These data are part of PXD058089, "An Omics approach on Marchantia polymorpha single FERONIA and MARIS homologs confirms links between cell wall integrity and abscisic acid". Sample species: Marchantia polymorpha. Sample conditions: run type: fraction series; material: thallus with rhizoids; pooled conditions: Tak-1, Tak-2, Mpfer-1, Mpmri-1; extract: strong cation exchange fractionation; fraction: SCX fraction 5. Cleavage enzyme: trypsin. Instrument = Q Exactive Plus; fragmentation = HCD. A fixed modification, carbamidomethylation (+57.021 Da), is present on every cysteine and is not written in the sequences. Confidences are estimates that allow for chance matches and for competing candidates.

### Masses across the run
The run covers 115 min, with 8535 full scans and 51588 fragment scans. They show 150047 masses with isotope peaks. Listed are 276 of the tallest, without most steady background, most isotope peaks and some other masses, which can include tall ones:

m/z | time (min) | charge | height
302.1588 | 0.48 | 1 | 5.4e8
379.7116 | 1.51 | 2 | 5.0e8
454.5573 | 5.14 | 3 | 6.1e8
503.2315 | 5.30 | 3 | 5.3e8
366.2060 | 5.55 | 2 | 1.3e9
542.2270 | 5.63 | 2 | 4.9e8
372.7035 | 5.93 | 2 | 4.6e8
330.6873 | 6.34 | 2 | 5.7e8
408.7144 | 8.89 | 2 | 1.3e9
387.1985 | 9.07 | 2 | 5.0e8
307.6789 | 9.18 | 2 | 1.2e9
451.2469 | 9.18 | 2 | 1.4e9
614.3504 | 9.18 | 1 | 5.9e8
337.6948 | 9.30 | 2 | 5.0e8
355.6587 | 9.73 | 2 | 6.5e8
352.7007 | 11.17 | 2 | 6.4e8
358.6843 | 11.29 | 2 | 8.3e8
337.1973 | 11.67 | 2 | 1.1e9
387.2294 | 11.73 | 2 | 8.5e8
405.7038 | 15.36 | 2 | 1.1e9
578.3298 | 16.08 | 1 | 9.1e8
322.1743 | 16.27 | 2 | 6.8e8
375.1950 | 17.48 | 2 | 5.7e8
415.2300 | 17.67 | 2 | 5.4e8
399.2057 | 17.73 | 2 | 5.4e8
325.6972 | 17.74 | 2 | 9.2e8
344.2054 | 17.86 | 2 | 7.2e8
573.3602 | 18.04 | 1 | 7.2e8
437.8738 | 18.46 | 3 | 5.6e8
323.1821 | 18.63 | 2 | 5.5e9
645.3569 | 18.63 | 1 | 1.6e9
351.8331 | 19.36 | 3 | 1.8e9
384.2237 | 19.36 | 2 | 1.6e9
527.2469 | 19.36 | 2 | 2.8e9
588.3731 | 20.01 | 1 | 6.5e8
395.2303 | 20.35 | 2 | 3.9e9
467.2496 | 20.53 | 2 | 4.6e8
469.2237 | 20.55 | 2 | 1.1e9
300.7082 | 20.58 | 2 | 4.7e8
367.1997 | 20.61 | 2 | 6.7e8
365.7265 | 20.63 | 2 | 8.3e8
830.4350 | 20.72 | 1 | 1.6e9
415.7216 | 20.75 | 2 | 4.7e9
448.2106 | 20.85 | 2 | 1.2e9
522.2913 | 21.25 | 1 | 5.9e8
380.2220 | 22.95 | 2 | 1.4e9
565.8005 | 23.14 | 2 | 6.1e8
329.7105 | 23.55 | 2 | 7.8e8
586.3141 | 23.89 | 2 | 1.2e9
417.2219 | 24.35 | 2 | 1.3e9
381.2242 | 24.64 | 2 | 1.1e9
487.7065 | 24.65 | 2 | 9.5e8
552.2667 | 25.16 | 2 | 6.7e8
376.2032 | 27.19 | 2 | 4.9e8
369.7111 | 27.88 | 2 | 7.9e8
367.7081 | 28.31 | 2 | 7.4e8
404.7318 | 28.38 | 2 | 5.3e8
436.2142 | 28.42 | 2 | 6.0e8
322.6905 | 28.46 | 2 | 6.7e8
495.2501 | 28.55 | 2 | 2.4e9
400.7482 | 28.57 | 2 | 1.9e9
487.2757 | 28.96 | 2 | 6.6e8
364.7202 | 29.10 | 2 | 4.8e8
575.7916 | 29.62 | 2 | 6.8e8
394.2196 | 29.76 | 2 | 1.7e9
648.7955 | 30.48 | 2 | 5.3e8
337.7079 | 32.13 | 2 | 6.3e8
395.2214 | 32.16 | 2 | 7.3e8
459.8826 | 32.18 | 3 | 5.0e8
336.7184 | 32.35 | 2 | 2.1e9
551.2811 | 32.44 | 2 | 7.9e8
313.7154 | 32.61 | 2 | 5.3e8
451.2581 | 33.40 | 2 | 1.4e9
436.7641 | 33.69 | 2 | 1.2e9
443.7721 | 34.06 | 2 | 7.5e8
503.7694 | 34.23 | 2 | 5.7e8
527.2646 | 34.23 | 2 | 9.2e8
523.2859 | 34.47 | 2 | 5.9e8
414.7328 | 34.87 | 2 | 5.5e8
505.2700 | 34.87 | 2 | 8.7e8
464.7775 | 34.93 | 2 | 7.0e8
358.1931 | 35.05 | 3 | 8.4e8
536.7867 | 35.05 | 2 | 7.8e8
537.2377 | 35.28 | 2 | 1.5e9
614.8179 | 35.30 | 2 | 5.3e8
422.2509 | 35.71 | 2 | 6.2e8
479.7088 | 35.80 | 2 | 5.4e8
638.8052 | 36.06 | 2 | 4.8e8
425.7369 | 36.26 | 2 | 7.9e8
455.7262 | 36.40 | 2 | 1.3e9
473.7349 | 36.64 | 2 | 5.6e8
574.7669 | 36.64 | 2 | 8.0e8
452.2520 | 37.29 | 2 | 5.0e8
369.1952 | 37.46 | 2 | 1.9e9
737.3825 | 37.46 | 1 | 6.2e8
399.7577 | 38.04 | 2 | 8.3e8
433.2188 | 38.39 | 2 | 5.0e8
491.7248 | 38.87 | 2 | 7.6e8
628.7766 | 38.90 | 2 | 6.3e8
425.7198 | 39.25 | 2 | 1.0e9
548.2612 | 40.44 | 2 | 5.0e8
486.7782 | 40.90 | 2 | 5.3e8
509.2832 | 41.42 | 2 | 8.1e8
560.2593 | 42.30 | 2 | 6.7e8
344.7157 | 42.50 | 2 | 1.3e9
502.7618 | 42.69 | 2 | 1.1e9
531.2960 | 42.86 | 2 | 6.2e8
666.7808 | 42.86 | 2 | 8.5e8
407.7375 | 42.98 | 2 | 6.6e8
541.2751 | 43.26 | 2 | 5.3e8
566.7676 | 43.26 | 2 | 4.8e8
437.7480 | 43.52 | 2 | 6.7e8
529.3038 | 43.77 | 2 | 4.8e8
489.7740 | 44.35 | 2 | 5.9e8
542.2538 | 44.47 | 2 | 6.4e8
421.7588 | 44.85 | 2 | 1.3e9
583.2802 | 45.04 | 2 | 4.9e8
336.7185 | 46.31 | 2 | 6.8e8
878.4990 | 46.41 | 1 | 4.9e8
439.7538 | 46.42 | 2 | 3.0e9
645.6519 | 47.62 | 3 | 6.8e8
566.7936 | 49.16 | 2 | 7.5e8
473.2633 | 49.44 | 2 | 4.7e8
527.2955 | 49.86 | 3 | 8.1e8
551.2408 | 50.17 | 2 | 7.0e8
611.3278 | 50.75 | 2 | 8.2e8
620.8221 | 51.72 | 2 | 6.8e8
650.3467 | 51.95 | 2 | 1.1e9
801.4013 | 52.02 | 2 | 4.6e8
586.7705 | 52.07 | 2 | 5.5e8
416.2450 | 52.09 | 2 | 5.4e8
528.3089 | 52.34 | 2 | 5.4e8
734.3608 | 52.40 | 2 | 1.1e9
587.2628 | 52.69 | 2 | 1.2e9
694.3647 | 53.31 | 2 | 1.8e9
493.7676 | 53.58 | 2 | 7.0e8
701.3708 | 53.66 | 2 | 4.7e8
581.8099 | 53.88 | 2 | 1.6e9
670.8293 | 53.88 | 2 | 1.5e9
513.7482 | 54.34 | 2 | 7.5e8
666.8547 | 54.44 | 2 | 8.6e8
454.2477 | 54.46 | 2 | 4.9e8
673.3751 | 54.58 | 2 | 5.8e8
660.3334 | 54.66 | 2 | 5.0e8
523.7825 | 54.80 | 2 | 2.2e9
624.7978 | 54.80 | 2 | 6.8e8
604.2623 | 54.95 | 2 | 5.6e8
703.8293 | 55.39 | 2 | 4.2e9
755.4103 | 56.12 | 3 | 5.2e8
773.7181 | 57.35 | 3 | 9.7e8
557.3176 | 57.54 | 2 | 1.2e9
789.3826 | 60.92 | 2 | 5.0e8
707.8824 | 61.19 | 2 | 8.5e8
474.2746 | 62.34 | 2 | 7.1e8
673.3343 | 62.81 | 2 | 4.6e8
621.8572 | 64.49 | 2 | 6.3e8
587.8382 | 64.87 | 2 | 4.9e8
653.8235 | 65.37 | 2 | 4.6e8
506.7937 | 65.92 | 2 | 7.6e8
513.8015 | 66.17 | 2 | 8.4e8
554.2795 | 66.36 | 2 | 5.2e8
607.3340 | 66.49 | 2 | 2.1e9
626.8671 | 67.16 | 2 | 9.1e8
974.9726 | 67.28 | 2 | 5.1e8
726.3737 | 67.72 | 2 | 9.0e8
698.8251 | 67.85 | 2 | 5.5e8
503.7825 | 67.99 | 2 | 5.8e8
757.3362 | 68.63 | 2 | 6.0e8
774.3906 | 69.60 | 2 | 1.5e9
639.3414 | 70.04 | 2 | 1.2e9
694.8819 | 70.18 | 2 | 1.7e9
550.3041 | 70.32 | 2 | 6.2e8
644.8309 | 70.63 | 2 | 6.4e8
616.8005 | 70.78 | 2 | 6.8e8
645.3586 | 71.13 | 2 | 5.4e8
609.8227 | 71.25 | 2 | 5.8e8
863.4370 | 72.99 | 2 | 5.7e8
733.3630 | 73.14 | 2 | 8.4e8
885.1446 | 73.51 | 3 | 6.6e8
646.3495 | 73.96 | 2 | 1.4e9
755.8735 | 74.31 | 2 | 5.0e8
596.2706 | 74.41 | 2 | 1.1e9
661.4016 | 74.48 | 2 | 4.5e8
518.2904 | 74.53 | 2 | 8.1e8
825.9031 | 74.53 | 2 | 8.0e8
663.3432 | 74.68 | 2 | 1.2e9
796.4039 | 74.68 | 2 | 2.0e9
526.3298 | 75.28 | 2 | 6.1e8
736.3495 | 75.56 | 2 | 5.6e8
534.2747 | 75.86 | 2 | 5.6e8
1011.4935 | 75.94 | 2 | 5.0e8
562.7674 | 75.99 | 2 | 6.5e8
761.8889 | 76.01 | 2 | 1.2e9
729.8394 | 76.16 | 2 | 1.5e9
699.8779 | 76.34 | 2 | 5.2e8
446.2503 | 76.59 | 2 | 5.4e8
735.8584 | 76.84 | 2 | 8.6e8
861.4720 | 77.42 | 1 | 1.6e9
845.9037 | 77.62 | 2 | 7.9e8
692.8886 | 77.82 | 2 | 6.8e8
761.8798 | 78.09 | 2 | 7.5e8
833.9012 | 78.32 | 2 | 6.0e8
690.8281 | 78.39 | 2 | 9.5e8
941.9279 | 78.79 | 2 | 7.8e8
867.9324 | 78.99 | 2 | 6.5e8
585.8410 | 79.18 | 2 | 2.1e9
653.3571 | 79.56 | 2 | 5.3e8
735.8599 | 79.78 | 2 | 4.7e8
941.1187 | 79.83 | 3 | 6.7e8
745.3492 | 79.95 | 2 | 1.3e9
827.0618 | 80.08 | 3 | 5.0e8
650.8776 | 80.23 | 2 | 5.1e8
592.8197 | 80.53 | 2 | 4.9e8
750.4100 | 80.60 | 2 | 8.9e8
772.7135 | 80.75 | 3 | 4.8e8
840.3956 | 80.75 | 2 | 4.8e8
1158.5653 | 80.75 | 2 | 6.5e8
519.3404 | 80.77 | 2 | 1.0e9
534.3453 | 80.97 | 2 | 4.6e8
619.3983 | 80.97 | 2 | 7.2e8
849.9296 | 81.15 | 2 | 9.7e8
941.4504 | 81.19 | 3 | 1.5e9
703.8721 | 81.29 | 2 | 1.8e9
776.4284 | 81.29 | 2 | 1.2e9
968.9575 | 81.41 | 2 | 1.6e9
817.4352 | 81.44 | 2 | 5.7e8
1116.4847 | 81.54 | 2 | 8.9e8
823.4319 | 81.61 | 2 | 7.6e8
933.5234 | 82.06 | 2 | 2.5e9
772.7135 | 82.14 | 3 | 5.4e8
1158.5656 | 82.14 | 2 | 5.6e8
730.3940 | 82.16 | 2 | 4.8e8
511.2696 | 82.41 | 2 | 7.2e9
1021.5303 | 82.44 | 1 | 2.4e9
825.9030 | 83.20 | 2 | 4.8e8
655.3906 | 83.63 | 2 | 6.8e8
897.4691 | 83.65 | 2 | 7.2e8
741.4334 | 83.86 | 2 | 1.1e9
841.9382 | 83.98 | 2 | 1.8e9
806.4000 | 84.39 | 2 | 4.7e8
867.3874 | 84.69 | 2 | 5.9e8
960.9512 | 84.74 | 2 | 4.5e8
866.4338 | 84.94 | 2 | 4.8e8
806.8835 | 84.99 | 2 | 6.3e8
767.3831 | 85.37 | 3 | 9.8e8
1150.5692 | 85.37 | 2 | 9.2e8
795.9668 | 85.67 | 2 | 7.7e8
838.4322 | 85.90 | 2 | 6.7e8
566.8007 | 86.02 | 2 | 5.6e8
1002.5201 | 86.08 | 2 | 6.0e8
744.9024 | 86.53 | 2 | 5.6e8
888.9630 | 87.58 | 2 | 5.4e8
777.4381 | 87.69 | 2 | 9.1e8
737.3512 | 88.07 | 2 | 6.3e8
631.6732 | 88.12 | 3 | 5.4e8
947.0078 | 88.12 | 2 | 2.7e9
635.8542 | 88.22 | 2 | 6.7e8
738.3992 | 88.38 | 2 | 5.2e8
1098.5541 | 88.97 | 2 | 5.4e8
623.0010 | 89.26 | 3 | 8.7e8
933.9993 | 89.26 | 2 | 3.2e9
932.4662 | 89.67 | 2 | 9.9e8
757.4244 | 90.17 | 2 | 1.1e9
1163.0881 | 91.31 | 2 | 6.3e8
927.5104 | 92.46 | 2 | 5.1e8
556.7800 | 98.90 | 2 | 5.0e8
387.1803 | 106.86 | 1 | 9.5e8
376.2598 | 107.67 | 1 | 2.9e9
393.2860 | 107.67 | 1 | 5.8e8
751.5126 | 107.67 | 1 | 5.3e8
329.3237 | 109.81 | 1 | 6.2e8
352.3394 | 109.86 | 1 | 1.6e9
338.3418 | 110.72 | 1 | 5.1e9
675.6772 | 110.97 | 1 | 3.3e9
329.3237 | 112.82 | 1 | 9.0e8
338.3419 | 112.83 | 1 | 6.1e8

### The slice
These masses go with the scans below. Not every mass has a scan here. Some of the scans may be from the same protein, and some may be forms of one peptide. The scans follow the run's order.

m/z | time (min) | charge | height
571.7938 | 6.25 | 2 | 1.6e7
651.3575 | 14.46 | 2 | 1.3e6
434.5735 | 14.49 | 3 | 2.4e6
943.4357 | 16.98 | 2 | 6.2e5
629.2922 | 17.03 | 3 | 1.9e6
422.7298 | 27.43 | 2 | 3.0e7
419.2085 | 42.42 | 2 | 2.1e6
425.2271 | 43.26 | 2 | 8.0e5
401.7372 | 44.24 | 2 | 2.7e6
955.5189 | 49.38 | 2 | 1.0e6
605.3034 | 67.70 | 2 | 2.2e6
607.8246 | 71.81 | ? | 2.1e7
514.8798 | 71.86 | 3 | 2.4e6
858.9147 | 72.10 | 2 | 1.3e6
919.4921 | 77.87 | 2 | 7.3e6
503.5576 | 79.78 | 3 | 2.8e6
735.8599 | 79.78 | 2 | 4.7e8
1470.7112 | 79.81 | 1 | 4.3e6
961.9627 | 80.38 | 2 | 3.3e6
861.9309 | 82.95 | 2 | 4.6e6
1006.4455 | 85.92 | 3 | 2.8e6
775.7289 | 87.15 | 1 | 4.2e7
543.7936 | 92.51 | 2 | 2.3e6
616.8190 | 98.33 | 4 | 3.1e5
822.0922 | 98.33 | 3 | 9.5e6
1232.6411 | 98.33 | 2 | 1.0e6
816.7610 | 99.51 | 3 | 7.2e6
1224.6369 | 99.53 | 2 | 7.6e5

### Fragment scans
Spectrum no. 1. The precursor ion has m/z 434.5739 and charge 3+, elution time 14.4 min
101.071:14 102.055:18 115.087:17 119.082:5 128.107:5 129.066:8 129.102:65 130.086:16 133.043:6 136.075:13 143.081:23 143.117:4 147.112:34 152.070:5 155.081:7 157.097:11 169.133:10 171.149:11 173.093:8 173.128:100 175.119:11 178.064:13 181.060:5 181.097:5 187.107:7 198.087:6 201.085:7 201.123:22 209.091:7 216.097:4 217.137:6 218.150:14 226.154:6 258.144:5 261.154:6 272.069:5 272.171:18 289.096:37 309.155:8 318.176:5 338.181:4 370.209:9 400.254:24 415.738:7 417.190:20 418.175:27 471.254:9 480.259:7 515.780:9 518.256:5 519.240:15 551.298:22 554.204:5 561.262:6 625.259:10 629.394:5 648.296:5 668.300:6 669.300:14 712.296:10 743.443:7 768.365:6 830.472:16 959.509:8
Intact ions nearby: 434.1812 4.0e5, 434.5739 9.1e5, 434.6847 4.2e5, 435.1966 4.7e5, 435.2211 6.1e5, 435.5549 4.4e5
Leading candidate: TVAAESNTKPGVK
Reliability: firm, 99%
Protein: BSD domain-containing protein (AXG93_473s1240, A0A176W3N6)
Fragment annotation:
ion	m/z
y(1)	147.112
y(4)	400.254
y(6)	629.394
y(7)	743.443
y(8)	830.472
y(8)++	415.738
y(9)	959.509
y(9)++	480.259
y(10)++	515.780
y(11)++	551.298
b(2)	201.123
y(1)-H2O	129.102
y(1)-NH3	130.086
y(9)-H2O++	471.254
a(2)	173.128
Imm-E	102.055

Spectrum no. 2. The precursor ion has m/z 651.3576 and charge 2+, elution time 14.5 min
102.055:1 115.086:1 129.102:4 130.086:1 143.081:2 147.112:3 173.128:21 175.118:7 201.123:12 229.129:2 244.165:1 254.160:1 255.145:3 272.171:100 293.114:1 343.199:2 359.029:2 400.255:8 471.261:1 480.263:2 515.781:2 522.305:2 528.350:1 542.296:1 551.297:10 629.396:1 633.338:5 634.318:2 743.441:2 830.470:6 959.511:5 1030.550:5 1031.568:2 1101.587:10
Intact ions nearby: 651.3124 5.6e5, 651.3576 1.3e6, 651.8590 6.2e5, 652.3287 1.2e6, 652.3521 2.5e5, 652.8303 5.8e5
The same neutral mass as scan 1, at another charge and at about the same time. The peaks in common include that scan's y(4), y(6), y(7), y(8), y(9), y(9)++, y(10)++ and y(11)++.
Leading candidate: TVAAESNTKPGVK
Reliability: firm, 99%
Protein: BSD domain-containing protein (AXG93_473s1240, A0A176W3N6)
Fragment annotation:
ion	m/z
y(1)	147.112
y(4)	400.255
y(5)	528.350
y(6)	629.396
y(7)	743.441
y(8)	830.470
y(9)	959.511
y(9)++	480.263
y(10)	1030.550
y(10)++	515.781
y(11)	1101.587
y(11)++	551.297
b(2)	201.123
b(4)	343.199
y(1)-H2O	129.102
y(1)-NH3	130.086
y(11)-H2O++	542.296
a(2)	173.128
a(3)	244.165
internal AA-CO	115.086
internal AA	143.081
Imm-E	102.055

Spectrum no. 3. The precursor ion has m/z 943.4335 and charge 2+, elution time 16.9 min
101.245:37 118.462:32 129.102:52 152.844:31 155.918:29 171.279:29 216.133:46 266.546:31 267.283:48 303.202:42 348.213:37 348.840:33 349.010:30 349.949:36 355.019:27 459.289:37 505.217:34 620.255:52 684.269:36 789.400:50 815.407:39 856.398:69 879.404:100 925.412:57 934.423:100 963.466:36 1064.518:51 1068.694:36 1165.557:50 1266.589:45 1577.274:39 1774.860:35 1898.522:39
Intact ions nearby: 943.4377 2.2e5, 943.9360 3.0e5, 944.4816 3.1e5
Leading candidate: SSSKDDTTTSSSGGEGVGVK
Reliability: good, 90%
Protein: BSD domain-containing protein (AXG93_473s1240, A0A176W3N6)
Fragment annotation:
ion	m/z
y(3)	303.202
y(5)	459.289
y(9)	789.400
y(11)	963.466
y(12)	1064.518
y(13)	1165.557
y(14)	1266.589
y(18)++	856.398
b(5)	505.217
b(6)	620.255
y(1)-H2O	129.102
parent-H2O++	934.423

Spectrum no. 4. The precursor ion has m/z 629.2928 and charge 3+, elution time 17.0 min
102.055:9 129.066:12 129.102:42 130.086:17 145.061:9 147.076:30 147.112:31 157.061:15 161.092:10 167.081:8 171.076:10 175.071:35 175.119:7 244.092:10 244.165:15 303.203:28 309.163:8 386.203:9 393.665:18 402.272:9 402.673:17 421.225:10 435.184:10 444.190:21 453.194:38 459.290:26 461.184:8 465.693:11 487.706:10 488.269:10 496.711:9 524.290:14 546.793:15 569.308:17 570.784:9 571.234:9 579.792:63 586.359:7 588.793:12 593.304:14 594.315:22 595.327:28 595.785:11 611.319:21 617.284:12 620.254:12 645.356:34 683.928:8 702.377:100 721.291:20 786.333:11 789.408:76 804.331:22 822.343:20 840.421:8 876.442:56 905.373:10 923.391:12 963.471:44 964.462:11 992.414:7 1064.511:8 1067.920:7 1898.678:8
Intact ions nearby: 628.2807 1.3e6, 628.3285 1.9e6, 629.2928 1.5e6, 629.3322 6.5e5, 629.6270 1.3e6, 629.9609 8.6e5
The same neutral mass as scan 3, at another charge and at about the same time. Shared peaks include that scan's b(6), y(3), y(5), y(9), y(11) and y(12).
Leading candidate: SSSKDDTTTSSSGGEGVGVK
Reliability: firm, 99%
Protein: BSD domain-containing protein (AXG93_473s1240, A0A176W3N6)
Fragment annotation:
ion	m/z
y(1)	147.112
y(3)	303.203
y(4)	402.272
y(5)	459.290
y(7)	645.356
y(8)	702.377
y(9)	789.408
y(10)	876.442
y(11)	963.471
y(12)	1064.511
b(2)	175.071
b(6)	620.254
b(7)	721.291
b(8)	822.343
b(9)	923.391
y(1)-H2O	129.102
y(1)-NH3	130.086
y(9)-H2O++	386.203
b(2)-H2O	157.061
b(3)-H2O	244.092
b(8)-H2O	804.331
b(8)-H2O++	402.673
b(9)-H2O	905.373
b(9)-H2O++	453.194
b(10)-H2O	992.414
b(10)-H2O++	496.711
a(2)	147.076
internal SG	145.061
Imm-E	102.055

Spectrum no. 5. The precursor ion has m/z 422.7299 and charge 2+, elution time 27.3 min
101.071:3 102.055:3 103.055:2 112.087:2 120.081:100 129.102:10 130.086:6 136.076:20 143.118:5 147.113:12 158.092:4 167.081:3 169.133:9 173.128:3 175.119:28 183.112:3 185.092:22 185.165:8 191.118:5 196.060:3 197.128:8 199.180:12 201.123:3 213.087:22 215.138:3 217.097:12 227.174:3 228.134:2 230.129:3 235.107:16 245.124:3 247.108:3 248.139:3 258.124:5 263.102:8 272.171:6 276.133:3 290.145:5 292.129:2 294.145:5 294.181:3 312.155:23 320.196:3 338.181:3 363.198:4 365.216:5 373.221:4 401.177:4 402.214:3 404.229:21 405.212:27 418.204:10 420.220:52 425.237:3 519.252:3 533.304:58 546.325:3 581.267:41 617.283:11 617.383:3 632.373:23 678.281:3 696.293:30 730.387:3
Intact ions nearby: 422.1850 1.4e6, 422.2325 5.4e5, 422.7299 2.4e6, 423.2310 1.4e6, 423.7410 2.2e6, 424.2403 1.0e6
Leading candidate: no confident match

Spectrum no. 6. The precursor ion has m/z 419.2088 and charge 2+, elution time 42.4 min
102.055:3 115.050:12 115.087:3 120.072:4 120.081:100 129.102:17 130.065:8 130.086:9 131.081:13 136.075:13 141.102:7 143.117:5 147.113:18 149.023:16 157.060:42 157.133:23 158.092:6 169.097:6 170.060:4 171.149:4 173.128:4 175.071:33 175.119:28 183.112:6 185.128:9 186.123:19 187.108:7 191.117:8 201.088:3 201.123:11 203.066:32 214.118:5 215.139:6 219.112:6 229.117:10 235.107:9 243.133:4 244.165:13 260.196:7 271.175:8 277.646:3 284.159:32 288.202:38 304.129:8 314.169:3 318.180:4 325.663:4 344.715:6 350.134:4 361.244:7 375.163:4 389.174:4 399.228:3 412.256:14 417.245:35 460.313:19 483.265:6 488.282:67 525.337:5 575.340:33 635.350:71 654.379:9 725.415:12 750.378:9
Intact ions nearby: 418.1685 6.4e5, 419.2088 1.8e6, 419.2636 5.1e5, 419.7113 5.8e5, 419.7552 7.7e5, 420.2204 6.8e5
Leading candidate: SDFAELR
Reliability: firm, 99%
Protein: BSD domain-containing protein (AXG93_473s1240, A0A176W3N6)
Fragment annotation:
ion	m/z
y(1)	175.119
y(2)	288.202
y(3)	417.245
y(4)	488.282
y(5)	635.350
y(5)++	318.180
y(6)	750.378
b(2)	203.066
b(3)	350.134
y(1)-NH3	158.092
y(2)-NH3	271.175
a(2)	175.071
internal FA-CO	191.117
internal AE	201.088
internal EL-CO	215.139
internal FA	219.112
internal EL	243.133
Imm-E	102.055
Imm-F	120.081
Likely interfering peptide: LAELPAPK/2 at m/z 419.75, with y(1) 147.113, b(2) 185.128, y(2) 244.165, b(3) 314.169, y(4) 412.256, y(5) 525.337, y(6) 654.379, y(7) 725.415

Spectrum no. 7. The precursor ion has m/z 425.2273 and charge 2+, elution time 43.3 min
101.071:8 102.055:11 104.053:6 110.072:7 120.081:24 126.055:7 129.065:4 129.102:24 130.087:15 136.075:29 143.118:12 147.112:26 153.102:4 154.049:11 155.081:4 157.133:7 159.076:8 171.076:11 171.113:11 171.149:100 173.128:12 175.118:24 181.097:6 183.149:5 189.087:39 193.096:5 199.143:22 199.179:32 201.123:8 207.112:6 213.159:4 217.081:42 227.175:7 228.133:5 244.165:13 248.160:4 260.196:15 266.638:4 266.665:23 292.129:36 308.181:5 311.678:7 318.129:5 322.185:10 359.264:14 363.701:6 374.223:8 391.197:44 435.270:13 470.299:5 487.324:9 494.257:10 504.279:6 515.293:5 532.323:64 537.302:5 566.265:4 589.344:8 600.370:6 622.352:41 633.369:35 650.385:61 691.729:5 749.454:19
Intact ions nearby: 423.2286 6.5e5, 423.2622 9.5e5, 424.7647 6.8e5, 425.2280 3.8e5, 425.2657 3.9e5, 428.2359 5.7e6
Leading candidate: SETPLFR
Reliability: firm, 98%
Protein: Casein kinase II subunit beta (MARPO_0023s0136, A0A2R6XCK4)
Fragment annotation:
ion	m/z
y(1)	175.118
y(2)	322.185
y(3)	435.270
y(4)	532.323
y(4)++	266.665
y(5)	633.369
b(2)	217.081
b(3)	318.129
y(4)-NH3	515.293
y(5)-H2O++	308.181
a(2)	189.087
Imm-E	102.055
Imm-F	120.081

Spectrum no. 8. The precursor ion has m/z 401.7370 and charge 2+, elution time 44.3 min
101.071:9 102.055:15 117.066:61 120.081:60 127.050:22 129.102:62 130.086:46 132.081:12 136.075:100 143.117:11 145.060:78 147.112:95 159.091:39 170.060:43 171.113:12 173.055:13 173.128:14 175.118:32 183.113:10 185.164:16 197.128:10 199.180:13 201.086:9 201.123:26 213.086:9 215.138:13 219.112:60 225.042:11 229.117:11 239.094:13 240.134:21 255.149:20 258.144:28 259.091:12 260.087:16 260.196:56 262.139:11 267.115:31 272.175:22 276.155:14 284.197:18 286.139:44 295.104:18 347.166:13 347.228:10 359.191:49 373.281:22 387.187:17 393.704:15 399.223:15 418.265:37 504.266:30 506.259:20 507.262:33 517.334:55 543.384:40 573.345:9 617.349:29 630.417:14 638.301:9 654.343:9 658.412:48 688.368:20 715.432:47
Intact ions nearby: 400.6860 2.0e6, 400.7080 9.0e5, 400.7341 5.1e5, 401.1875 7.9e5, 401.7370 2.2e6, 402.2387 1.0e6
Leading candidate: GDIVASLK
Reliability: good, 95%
Protein: Protein odr-4 homolog (Mp_6g07130, A0AAF6BPE5)
Fragment annotation:
ion	m/z
y(1)	147.112
y(2)	260.196
y(3)	347.228
y(4)	418.265
y(5)	517.334
y(6)	630.417
b(2)	173.055
b(3)	286.139
y(1)-H2O	129.102
y(1)-NH3	130.086
y(4)-NH3++	201.123
a(2)	145.060
a(3)	258.144
internal IVA	284.197
internal DIVA	399.223

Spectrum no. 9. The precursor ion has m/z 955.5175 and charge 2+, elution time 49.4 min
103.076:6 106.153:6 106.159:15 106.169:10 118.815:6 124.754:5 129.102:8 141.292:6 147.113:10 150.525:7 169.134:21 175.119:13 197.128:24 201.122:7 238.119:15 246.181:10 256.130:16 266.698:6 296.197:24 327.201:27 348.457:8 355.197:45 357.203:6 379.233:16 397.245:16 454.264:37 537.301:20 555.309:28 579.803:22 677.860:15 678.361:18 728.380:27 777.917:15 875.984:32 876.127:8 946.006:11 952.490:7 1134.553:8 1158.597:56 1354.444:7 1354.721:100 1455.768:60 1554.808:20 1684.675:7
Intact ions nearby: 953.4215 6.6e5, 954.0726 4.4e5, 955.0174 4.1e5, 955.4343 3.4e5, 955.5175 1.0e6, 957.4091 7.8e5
Leading candidate: no peptide assigned

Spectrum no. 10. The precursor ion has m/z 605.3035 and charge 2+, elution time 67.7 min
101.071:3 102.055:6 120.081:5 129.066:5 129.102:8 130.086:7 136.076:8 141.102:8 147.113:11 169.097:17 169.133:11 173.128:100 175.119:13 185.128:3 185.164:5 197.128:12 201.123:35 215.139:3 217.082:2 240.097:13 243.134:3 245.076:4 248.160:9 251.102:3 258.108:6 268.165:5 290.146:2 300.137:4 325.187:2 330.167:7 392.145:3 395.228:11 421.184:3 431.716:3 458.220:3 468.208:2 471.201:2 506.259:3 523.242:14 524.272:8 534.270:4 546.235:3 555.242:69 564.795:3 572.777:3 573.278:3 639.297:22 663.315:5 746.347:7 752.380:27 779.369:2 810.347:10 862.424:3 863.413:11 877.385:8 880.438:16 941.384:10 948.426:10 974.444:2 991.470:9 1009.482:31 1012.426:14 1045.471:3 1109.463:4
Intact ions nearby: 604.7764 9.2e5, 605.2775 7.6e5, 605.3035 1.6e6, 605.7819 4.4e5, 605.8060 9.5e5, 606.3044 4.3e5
Leading candidate: SLEQIDEFTK
Reliability: firm, 99%
Protein: Cytochrome b559 subunit alpha (psbE, P06851)
Fragment annotation:
ion	m/z
y(1)	147.113
y(2)	248.160
y(3)	395.228
y(4)	524.272
y(5)	639.297
y(6)	752.380
y(7)	880.438
y(8)	1009.482
b(2)	201.123
b(3)	330.167
b(4)	458.220
y(1)-H2O	129.102
y(1)-NH3	130.086
y(4)-H2O	506.259
y(7)-H2O	862.424
y(7)-NH3	863.413
y(7)-H2O++	431.716
y(8)-H2O	991.470
a(2)	173.128
internal LE-CO	215.139
internal DE-CO	217.082
internal EQ-H2O	240.097
internal LE	243.134
internal DE	245.076
internal EQ	258.108
internal DEF	392.145
Imm-Q	101.071
Imm-E	102.055
Imm-F	120.081

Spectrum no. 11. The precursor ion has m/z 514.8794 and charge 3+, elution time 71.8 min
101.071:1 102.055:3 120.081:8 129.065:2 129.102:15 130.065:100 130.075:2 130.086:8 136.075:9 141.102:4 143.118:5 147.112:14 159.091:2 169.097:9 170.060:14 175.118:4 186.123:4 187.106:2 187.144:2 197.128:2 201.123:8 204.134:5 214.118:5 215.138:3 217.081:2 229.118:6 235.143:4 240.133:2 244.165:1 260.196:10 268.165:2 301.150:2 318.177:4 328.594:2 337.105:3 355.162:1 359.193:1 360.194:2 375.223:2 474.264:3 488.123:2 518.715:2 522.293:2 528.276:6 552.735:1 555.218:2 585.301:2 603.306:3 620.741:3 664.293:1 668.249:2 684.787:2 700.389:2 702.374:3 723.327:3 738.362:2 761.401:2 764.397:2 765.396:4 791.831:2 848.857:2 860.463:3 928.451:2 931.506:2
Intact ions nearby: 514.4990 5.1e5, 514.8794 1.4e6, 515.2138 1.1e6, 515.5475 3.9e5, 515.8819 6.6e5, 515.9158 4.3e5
Leading candidate: no reliable match

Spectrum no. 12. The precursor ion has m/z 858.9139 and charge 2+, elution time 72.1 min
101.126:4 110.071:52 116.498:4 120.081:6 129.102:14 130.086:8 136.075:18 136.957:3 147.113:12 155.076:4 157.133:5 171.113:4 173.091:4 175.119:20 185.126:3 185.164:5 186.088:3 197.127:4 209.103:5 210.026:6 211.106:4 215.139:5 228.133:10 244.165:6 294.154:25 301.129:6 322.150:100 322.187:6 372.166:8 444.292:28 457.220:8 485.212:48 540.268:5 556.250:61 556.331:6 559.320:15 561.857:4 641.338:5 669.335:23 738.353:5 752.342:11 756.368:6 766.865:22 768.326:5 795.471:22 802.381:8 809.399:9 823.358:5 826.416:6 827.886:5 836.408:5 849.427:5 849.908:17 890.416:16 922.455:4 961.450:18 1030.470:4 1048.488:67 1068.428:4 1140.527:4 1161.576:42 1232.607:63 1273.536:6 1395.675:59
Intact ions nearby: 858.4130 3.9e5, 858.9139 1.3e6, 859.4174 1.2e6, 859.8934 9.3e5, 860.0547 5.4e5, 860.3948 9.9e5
Leading candidate: [+42.0106]-AAHYAISASEDDGVIR
Reliability: firm, 99%
Protein: Uncharacterized protein (AXG93_702s1100, A0A176W910)
Fragment annotation:
ion	m/z
y(1)	175.119
y(4)	444.292
y(5)	559.320
y(8)	890.416
y(9)	961.450
y(10)	1048.488
y(11)	1161.576
y(12)	1232.607
y(13)	1395.675
y(14)++	766.865
y(15)++	802.381
b(3)	322.150
b(4)	485.212
b(5)	556.250
b(6)	669.335
b(7)	756.368
b(12)	1273.536
y(10)-H2O	1030.470
b(7)-H2O	738.353
b(8)-H2O	809.399
a(3)	294.154
a(4)	457.220
a(6)	641.338
parent-H2O++	849.908
internal AI-CO	157.133
internal AI	185.126
internal AH	209.103
internal HY	301.129
internal AHY	372.166
Imm-H	110.071
Imm-Y	136.075

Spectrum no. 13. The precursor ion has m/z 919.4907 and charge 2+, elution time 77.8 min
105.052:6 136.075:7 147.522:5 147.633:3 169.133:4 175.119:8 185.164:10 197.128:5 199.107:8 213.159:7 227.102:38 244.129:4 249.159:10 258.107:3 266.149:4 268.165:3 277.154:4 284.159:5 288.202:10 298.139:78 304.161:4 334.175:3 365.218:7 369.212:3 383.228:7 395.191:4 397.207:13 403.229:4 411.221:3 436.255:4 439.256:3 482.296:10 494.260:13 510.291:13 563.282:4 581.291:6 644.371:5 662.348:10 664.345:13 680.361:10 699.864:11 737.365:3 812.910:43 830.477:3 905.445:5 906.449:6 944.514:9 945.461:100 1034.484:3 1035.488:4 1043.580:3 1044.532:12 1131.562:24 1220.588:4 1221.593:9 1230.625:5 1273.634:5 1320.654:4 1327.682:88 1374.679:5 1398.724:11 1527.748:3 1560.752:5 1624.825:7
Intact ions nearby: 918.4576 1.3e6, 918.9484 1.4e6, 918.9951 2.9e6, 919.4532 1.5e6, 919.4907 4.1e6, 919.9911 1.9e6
Leading candidate: VLPEAPVSVPSSLQEER at M+1
Reliability: firm, 99%
Protein: BSD domain-containing protein (AXG93_473s1240, A0A176W3N6)
Fragment annotation:
ion	m/z
y(1)	175.119
y(2)	304.161
y(8)	945.461
y(9)	1044.532
y(10)	1131.562
y(11)	1230.625
y(12)	1327.682
y(12)++	664.345
y(13)	1398.724
y(13)++	699.864
y(15)	1624.825
y(15)++	812.910
b(2)	213.159
b(4)	439.256
b(5)	510.291
a(2)	185.164
a(5)	482.296
internal PV-CO	169.133
internal PV	197.128
internal PE-CO	199.107
internal PE	227.102
internal QE	258.107
internal PVS-H2O	266.149
internal APV	268.165
internal PVS	284.159
internal PEA	298.139
internal PVSV	383.228
internal PEAP	395.191
internal EAPV	397.207
internal LPEA	411.221
internal PEAPV	494.260
internal PEAPVS	581.291

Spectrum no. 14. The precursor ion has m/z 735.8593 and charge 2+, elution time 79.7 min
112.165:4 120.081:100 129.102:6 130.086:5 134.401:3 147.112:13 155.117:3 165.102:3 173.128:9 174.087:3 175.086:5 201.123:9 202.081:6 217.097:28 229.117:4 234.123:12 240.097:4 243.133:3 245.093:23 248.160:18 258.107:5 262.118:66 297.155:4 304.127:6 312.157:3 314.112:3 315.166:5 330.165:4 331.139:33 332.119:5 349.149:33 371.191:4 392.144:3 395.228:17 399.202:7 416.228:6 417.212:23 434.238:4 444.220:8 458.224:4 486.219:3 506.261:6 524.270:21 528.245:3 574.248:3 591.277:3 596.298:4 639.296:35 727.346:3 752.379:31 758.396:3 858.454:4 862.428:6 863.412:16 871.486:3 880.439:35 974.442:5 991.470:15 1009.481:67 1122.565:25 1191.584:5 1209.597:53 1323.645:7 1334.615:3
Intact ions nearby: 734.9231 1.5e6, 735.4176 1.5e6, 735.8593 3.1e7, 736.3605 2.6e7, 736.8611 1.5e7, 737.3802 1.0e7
Against scan 10, the neutral mass is about 261.11 Da heavier. Shared peaks include scan 10's y(1), y(2), y(3), y(4), y(5), y(6), y(7) and y(8). Shifted by that mass: scan 10's b(3) to 591.277 (b(5) here).
Leading candidate: FNSLEQIDEFTK
Reliability: firm, 99%
Protein: Cytochrome b559 subunit alpha (psbE, P06851)
Fragment annotation:
ion	m/z
y(1)	147.112
y(2)	248.160
y(3)	395.228
y(4)	524.270
y(5)	639.296
y(6)	752.379
y(7)	880.439
y(8)	1009.481
y(9)	1122.565
y(10)	1209.597
y(11)	1323.645
b(2)	262.118
b(3)	349.149
b(5)	591.277
y(1)-H2O	129.102
y(1)-NH3	130.086
y(4)-H2O	506.261
y(7)-H2O	862.428
y(7)-NH3	863.412
y(8)-H2O	991.470
y(10)-H2O	1191.584
y(10)-H2O++	596.298
b(2)-NH3	245.093
b(3)-H2O	331.139
b(3)-NH3	332.119
b(4)-H2O	444.220
b(5)-NH3	574.248
a(2)	234.123
parent-NH3++	727.346
internal SL-CO	173.128
internal NS-CO	174.087
internal SL	201.123
internal NS	202.081
internal ID	229.117
internal EQ-H2O	240.097
internal LE	243.133
internal EQ	258.107
internal NSL-H2O	297.155
internal SLE-H2O	312.157
internal NSL	315.166
internal SLE	330.165
internal LEQ	371.191
internal DEF	392.144
internal SLEQ	458.224
internal EQID	486.219
Imm-F	120.081

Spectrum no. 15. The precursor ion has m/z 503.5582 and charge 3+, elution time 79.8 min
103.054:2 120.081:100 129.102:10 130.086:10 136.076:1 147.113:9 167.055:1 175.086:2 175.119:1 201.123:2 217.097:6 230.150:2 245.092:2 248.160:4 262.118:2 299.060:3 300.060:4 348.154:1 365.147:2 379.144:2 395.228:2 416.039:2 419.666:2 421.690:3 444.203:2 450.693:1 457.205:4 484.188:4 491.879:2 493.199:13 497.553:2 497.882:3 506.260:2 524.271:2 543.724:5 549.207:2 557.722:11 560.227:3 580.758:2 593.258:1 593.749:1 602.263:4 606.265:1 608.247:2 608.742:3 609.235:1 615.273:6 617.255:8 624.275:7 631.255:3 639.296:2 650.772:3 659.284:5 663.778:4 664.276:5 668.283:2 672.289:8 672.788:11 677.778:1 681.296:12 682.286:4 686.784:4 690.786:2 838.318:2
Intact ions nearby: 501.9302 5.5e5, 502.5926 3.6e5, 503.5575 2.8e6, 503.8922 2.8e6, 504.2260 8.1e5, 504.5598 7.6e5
Relative to scan 14, this peptide measures about 37.95 Da heavier. Recurring here: that scan's b(2), y(1), y(2), y(3), y(4) and y(5).
Leading candidate: FNSLEQIDEFTK with a calcium ion in place of two protons (+37.947 Da); the site is not settled
Reliability: good, 90%
Protein: Cytochrome b559 subunit alpha (psbE, P06851)
Fragment annotation:
ion	m/z
y(1)	147.113
y(2)	248.160
y(3)	395.228
y(4)	524.271
y(5)	639.296
y(9)++	580.758
y(10)++	624.275
y(11)++	681.296
b(2)	262.118
y(1)-H2O	129.102
y(1)-NH3	130.086
y(2)-H2O	230.150
y(4)-H2O	506.260
y(10)-H2O++	615.273
y(11)-H2O++	672.289
y(11)-NH3++	672.788
b(2)-NH3	245.092
parent-H2O+++	497.553
parent-NH3+++	497.882
internal SL	201.123
Imm-F	120.081

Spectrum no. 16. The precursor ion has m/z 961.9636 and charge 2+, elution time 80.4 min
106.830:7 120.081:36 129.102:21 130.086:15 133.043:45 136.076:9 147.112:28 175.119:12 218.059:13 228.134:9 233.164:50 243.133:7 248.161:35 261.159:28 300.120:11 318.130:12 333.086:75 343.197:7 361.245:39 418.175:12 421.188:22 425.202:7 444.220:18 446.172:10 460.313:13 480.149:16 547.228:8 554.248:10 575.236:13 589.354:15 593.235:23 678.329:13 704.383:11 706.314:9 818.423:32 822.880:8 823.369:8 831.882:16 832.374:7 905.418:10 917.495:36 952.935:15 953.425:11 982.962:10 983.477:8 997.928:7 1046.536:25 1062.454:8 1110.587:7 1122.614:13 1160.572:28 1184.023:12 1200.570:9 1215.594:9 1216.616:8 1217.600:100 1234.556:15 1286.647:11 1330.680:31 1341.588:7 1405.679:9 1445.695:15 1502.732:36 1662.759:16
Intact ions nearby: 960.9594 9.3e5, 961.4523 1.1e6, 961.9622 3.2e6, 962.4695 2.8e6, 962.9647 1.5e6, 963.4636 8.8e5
Leading candidate: LFCGDLGNEVNDEVLTK
Reliability: firm, 99%
Protein: RRM domain-containing protein (AXG93_855s1020, A0A176VXT8)
Fragment annotation:
ion	m/z
y(1)	147.112
y(2)	248.161
y(3)	361.245
y(4)	460.313
y(5)	589.354
y(6)	704.383
y(7)	818.423
y(8)	917.495
y(9)	1046.536
y(10)	1160.572
y(11)	1217.600
y(12)	1330.680
y(13)	1445.695
y(14)	1502.732
y(15)	1662.759
y(15)++	831.882
y(16)++	905.418
b(2)	261.159
b(3)	421.188
b(5)	593.235
b(6)	706.314
y(1)-H2O	129.102
y(1)-NH3	130.086
y(11)-NH3	1200.570
y(15)-H2O++	822.880
y(15)-NH3++	823.369
a(2)	233.164
a(6)	678.329
internal CG	218.059
internal CGD	333.086
internal CGDL	446.172
Imm-F	120.081
Imm-C(cam)	133.043

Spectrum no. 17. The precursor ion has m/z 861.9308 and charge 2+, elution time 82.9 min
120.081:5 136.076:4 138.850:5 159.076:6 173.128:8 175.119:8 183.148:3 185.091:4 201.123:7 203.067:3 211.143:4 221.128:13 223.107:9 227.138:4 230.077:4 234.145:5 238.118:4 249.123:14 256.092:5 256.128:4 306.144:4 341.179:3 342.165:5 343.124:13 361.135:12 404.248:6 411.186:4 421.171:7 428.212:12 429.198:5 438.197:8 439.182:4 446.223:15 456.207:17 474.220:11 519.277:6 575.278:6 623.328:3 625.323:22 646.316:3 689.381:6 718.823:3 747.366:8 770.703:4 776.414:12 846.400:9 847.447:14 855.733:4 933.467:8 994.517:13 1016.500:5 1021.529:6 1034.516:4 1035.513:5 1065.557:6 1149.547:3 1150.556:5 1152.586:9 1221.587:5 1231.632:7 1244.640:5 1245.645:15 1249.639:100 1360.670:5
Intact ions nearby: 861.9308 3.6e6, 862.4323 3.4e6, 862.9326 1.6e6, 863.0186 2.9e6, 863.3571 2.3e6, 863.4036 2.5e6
Leading candidate: GTDSLPSAFASGIDGISK
Reliability: firm, 99%
Protein: BSD domain-containing protein (AXG93_473s1240, A0A176W3N6)
Fragment annotation:
ion	m/z
y(2)	234.145
y(4)	404.248
y(5)	519.277
y(7)	689.381
y(8)	776.414
y(9)	847.447
y(10)	994.517
y(11)	1065.557
y(12)	1152.586
y(13)	1249.639
y(13)++	625.323
b(2)	159.076
b(4)	361.135
b(5)	474.220
y(13)-H2O	1231.632
b(3)-H2O	256.092
b(4)-H2O	343.124
b(5)-H2O	456.207
a(5)	446.223
internal SL-CO	173.128
internal LP-CO	183.148
internal PS	185.091
internal SL	201.123
internal DS	203.067
internal LP	211.143
internal PSA-H2O	238.118
internal PSA	256.128
internal SAF	306.144
Imm-F	120.081

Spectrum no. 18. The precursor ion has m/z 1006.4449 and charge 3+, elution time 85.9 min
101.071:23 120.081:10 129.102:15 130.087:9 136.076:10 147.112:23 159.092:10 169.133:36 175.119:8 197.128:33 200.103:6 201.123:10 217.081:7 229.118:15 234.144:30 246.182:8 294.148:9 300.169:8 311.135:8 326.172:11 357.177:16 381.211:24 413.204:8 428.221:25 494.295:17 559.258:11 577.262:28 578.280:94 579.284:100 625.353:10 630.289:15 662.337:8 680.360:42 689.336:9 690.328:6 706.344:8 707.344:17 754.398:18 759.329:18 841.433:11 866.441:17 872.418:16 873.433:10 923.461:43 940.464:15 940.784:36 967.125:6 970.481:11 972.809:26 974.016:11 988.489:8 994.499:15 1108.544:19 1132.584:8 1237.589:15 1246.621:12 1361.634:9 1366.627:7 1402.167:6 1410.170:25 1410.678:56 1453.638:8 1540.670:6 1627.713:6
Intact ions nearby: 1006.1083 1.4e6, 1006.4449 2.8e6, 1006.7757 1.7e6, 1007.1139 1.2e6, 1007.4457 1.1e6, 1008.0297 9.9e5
Leading candidate: VEQAMAELNDNSSSSSEENAGWGELFSK at M+1
Reliability: firm, 98%
Protein: Major facilitator superfamily (MFS) profile domain-containing protein (AXG93_215s1190, A0A176W2M8)
Fragment annotation:
ion	m/z
y(1)	147.112
y(2)	234.144
y(3)	381.211
y(4)	494.295
y(6)	680.360
y(7)	866.441
y(8)	923.461
y(9)	994.499
y(10)	1108.544
y(11)	1237.589
y(12)	1366.627
y(13)	1453.638
y(14)	1540.670
y(15)	1627.713
b(2)	229.118
b(3)	357.177
b(4)	428.221
b(5)	559.258
b(6)	630.289
b(7)	759.329
b(8)	872.418
y(1)-H2O	129.102
y(1)-NH3	130.087
a(2)	201.123
Imm-Q	101.071
Imm-F	120.081
Imm-W	159.092

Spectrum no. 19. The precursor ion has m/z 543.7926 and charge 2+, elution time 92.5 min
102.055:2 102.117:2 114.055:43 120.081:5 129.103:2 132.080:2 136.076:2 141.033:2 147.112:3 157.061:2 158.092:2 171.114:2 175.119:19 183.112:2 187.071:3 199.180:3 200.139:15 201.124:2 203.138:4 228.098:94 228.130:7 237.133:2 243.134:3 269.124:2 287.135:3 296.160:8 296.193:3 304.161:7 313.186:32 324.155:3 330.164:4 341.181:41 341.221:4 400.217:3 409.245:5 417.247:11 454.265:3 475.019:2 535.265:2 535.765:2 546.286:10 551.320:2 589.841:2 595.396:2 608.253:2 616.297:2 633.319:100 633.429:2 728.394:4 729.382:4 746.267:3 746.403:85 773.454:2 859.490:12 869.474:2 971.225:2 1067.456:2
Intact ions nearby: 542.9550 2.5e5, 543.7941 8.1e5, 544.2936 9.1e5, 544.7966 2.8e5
Leading candidate: [+42.0106]-ANLLSELER
Reliability: firm, 99%
Protein: RRM domain-containing protein (AXG93_855s1020, A0A176VXT8)
Fragment annotation:
ion	m/z
y(1)	175.119
y(2)	304.161
y(3)	417.247
y(4)	546.286
y(5)	633.319
y(6)	746.403
y(7)	859.490
b(1)	114.055
b(2)	228.098
b(3)	341.181
b(4)	454.265
y(1)-NH3	158.092
y(2)-NH3	287.135
y(3)-NH3	400.217
y(5)-NH3	616.297
y(6)-H2O	728.394
y(6)-NH3	729.382
b(3)-NH3	324.155
a(3)	313.186
internal LS-H2O	183.112
internal LS	201.124
internal EL	243.134
internal LSE	330.164
internal NLL	341.221
Imm-E	102.055

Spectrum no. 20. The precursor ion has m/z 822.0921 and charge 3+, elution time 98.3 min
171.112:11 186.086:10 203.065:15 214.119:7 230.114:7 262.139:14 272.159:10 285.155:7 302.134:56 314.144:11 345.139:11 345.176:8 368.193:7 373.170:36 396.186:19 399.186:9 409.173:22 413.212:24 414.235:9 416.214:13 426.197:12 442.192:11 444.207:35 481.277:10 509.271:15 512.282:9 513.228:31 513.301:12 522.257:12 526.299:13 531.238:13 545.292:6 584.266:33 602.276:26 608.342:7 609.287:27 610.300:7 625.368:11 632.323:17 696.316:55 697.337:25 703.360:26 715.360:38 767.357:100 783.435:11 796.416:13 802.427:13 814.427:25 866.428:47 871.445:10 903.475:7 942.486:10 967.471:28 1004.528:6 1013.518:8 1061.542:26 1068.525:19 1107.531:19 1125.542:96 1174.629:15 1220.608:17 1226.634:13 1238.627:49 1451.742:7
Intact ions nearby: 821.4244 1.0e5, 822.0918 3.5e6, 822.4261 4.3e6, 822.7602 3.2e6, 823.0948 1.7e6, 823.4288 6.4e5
Leading candidate: SDVAASALVGAANVLGTTVASSLM[+15.9949]DK
Reliability: firm, 99%
Protein: Major facilitator superfamily (MFS) profile domain-containing protein (AXG93_215s1190, A0A176W2M8)
Fragment annotation:
ion	m/z
y(2)	262.139
y(3)	409.173
y(4)	522.257
y(5)	609.287
y(6)	696.316
y(7)	767.357
y(8)	866.428
y(9)	967.471
y(10)	1068.525
y(11)	1125.542
y(12)	1238.627
y(14)	1451.742
b(2)	203.065
b(3)	302.134
b(4)	373.170
b(5)	444.207
b(6)	531.238
b(7)	602.276
b(8)	715.360
b(9)	814.427
b(10)	871.445
b(11)	942.486
b(12)	1013.518
b(14)	1226.634
y(5)-CH4SO	545.292
y(6)-CH4SO	632.323
y(7)-CH4SO	703.360
y(8)-CH4SO	802.427
y(9)-CH4SO	903.475
y(10)-CH4SO	1004.528
y(11)-CH4SO	1061.542
y(11)-H2O	1107.531
y(12)-CH4SO	1174.629
y(12)-H2O	1220.608
b(5)-H2O	426.197
b(6)-H2O	513.228
b(7)-H2O	584.266
b(9)-H2O	796.416
a(4)	345.176
a(5)	416.214
internal VA	171.112
internal AN	186.086
internal NV	214.119
internal AAS	230.114
internal SAL	272.159
internal ANV	285.155
internal GAAN	314.144

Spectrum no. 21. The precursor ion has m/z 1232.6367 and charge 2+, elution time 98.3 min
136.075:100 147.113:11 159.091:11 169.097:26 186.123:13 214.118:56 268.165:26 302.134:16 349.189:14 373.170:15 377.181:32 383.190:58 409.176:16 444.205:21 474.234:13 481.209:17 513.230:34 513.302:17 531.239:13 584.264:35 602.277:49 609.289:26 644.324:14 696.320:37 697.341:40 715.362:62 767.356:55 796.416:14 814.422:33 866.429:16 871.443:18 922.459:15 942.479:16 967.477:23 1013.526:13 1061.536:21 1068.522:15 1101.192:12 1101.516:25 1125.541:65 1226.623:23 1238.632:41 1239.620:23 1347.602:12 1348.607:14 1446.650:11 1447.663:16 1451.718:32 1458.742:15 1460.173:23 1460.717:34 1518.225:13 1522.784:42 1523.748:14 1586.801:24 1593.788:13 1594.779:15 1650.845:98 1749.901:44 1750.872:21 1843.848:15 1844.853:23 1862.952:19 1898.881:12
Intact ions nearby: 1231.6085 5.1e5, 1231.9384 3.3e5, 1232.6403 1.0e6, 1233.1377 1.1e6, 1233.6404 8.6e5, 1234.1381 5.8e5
Same neutral mass as scan 20, in a different charge state and at about the same time. Shared peaks include that scan's y(6), y(7), y(8), y(9), y(10), y(11), y(12) and y(14).
Leading candidate: SDVAASALVGAANVLGTTVASSLM[+15.9949]DK
Reliability: firm, 99%
Protein: Major facilitator superfamily (MFS) profile domain-containing protein (AXG93_215s1190, A0A176W2M8)
Fragment annotation:
ion	m/z
y(1)	147.113
y(3)	409.176
y(5)	609.289
y(6)	696.320
y(7)	767.356
y(8)	866.429
y(9)	967.477
y(10)	1068.522
y(11)	1125.541
y(12)	1238.632
y(14)	1451.718
y(15)	1522.784
y(16)	1593.788
y(17)	1650.845
y(18)	1749.901
y(19)	1862.952
b(3)	302.134
b(4)	373.170
b(5)	444.205
b(6)	531.239
b(7)	602.277
b(8)	715.362
b(9)	814.422
b(10)	871.443
b(11)	942.479
b(12)	1013.526
b(14)	1226.623
b(6)-H2O	513.230
b(7)-H2O	584.264
b(8)-H2O	697.341
b(9)-H2O	796.416
internal NV-CO	186.123
internal NV	214.118
y(16) M+1	1594.779

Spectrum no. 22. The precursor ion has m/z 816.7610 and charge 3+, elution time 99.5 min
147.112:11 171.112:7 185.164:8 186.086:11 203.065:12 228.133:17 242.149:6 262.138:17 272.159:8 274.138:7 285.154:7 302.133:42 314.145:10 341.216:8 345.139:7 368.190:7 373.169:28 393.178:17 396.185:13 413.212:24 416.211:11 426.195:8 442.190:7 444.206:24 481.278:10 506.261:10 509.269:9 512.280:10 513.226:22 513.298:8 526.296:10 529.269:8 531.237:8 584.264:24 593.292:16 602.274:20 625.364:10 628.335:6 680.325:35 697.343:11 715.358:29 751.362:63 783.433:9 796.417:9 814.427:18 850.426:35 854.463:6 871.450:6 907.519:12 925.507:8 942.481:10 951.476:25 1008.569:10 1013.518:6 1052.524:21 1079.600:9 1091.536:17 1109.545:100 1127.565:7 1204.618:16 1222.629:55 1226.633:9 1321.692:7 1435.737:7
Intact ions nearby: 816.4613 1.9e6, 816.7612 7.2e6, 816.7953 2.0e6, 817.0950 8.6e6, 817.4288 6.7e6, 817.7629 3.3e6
Against scan 20, this peptide measures about 15.99 Da lighter. Shared peaks include that scan's b(7), b(8), b(9), b(10), b(11), b(12), b(14) and y(2). Moved by the same mass: that scan's y(3) to 393.178, y(4) to 506.261, y(5) to 593.292, y(6) to 680.325, y(7) to 751.362.
Leading candidate: SDVAASALVGAANVLGTTVASSLMDK
Reliability: firm, 99%
Protein: Major facilitator superfamily (MFS) profile domain-containing protein (AXG93_215s1190, A0A176W2M8)
Fragment annotation:
ion	m/z
y(1)	147.112
y(2)	262.138
y(3)	393.178
y(4)	506.261
y(5)	593.292
y(6)	680.325
y(7)	751.362
y(8)	850.426
y(9)	951.476
y(10)	1052.524
y(11)	1109.545
y(12)	1222.629
y(13)	1321.692
y(14)	1435.737
b(2)	203.065
b(3)	302.133
b(4)	373.169
b(5)	444.206
b(6)	531.237
b(7)	602.274
b(8)	715.358
b(9)	814.427
b(10)	871.450
b(11)	942.481
b(12)	1013.518
b(13)	1127.565
b(14)	1226.633
y(11)-H2O	1091.536
y(12)-H2O	1204.618
b(5)-H2O	426.195
b(6)-H2O	513.226
b(7)-H2O	584.264
b(8)-H2O	697.343
b(9)-H2O	796.417
a(3)	274.138
a(5)	416.211
internal VA	171.112
internal AN	186.086
internal VAA	242.149
internal SAL	272.159
internal ANV	285.154
internal GAAN	314.145
Likely interfering peptide: INIFNAAQQGVVIATGFTTIIQK/3 at m/z 816.46, with b(2) 228.133, b(3) 341.216, y(8) 907.519, y(9) 1008.569, y(10) 1079.600

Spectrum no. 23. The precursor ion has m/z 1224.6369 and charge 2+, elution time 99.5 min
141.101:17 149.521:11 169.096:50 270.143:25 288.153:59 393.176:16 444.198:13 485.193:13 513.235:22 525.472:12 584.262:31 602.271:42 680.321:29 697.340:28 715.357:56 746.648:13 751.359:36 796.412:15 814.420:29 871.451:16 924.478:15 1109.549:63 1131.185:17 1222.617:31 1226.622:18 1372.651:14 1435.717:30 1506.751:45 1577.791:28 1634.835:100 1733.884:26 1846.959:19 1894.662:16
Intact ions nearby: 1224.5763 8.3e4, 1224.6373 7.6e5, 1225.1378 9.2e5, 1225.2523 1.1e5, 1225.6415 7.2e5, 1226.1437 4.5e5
The same neutral mass as scan 22, at another charge and at about the same time. Shared peaks include scan 22's b(10), b(14), y(3), y(6), y(7), y(11), y(12) and y(14).
Leading candidate: SDVAASALVGAANVLGTTVASSLMDK
Reliability: good, 90%
Protein: Major facilitator superfamily (MFS) profile domain-containing protein (AXG93_215s1190, A0A176W2M8)
Fragment annotation:
ion	m/z
y(3)	393.176
y(6)	680.321
y(7)	751.359
y(11)	1109.549
y(12)	1222.617
y(14)	1435.717
y(15)	1506.751
y(16)	1577.791
y(17)	1634.835
y(18)	1733.884
y(19)	1846.959
b(5)	444.198
b(7)	602.271
b(8)	715.357
b(9)	814.420
b(10)	871.451
b(14)	1226.622
b(6)-H2O	513.235
b(7)-H2O	584.262
b(8)-H2O	697.340
b(9)-H2O	796.412
b(11)-H2O	924.478
internal SSL-H2O	270.143
internal SSL	288.153

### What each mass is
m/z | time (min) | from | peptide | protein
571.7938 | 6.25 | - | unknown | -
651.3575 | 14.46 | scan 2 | TVAAESNTKPGVK | BSD domain-containing protein (A0A176W3N6)
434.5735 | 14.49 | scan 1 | TVAAESNTKPGVK | BSD domain-containing protein (A0A176W3N6)
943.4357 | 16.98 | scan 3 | SSSKDDTTTSSSGGEGVGVK | BSD domain-containing protein (A0A176W3N6)
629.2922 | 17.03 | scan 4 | SSSKDDTTTSSSGGEGVGVK | BSD domain-containing protein (A0A176W3N6)
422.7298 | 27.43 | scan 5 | unknown | -
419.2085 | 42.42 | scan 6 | SDFAELR | BSD domain-containing protein (A0A176W3N6)
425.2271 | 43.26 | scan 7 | SETPLFR | Casein kinase II subunit beta (A0A2R6XCK4)
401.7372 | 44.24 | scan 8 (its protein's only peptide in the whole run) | GDIVASLK | Protein odr-4 homolog (A0AAF6BPE5) (rests on one peptide)
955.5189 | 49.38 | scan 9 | unknown | -
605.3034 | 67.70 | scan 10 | SLEQIDEFTK | psbE
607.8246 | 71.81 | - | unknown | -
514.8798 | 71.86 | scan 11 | unknown | -
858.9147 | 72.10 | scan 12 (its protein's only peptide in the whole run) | [+42.0106]-AAHYAISASEDDGVIR | Uncharacterized protein (A0A176W910) (rests on one peptide)
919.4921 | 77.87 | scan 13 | VLPEAPVSVPSSLQEER at M+1 | BSD domain-containing protein (A0A176W3N6)
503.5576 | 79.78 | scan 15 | FNSLEQIDEFTK and a calcium ion in place of two protons (+37.947 Da), position not fixed by the fragments | psbE
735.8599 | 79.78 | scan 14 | FNSLEQIDEFTK | psbE
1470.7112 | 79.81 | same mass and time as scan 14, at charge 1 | FNSLEQIDEFTK | psbE
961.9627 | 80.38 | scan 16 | LFCGDLGNEVNDEVLTK | RRM domain-containing protein (A0A176VXT8)
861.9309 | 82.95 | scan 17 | GTDSLPSAFASGIDGISK | BSD domain-containing protein (A0A176W3N6)
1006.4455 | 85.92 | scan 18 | VEQAMAELNDNSSSSSEENAGWGELFSK at M+1 | Major facilitator superfamily (MFS) profile domain-containing protein (A0A176W2M8)
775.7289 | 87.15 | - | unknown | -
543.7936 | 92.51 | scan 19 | [+42.0106]-ANLLSELER | RRM domain-containing protein (A0A176VXT8)
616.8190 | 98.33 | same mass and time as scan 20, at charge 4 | SDVAASALVGAANVLGTTVASSLM[+15.9949]DK | Major facilitator superfamily (MFS) profile domain-containing protein (A0A176W2M8)
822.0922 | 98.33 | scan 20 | SDVAASALVGAANVLGTTVASSLM[+15.9949]DK | Major facilitator superfamily (MFS) profile domain-containing protein (A0A176W2M8)
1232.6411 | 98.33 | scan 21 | SDVAASALVGAANVLGTTVASSLM[+15.9949]DK | Major facilitator superfamily (MFS) profile domain-containing protein (A0A176W2M8)
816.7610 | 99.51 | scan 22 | SDVAASALVGAANVLGTTVASSLMDK | Major facilitator superfamily (MFS) profile domain-containing protein (A0A176W2M8)
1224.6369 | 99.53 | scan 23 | SDVAASALVGAANVLGTTVASSLMDK | Major facilitator superfamily (MFS) profile domain-containing protein (A0A176W2M8)

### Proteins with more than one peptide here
- Scans 1, 2, 3, 4, 6, 13 and 17: 5 peptides of BSD domain-containing protein (AXG93_473s1240, A0A176W3N6). These scans cover residues 107-126, 187-193, 302-319, 512-528 and 551-563 of its 689 residues.
- Scans 10, 14 and 15: 2 peptides of Cytochrome b559 subunit alpha (psbE, P06851). These scans cover residues 70-81 of its 83 residues.
- Scans 16 and 19: 2 peptides of RRM domain-containing protein (AXG93_855s1020, A0A176VXT8). These scans cover residues 2-10 and 309-325 of its 413 residues.
- Scans 18, 20, 21, 22 and 23: 2 peptides of Major facilitator superfamily (MFS) profile domain-containing protein (AXG93_215s1190, A0A176W2M8). These scans cover residues 315-342 and 381-406 of its 548 residues.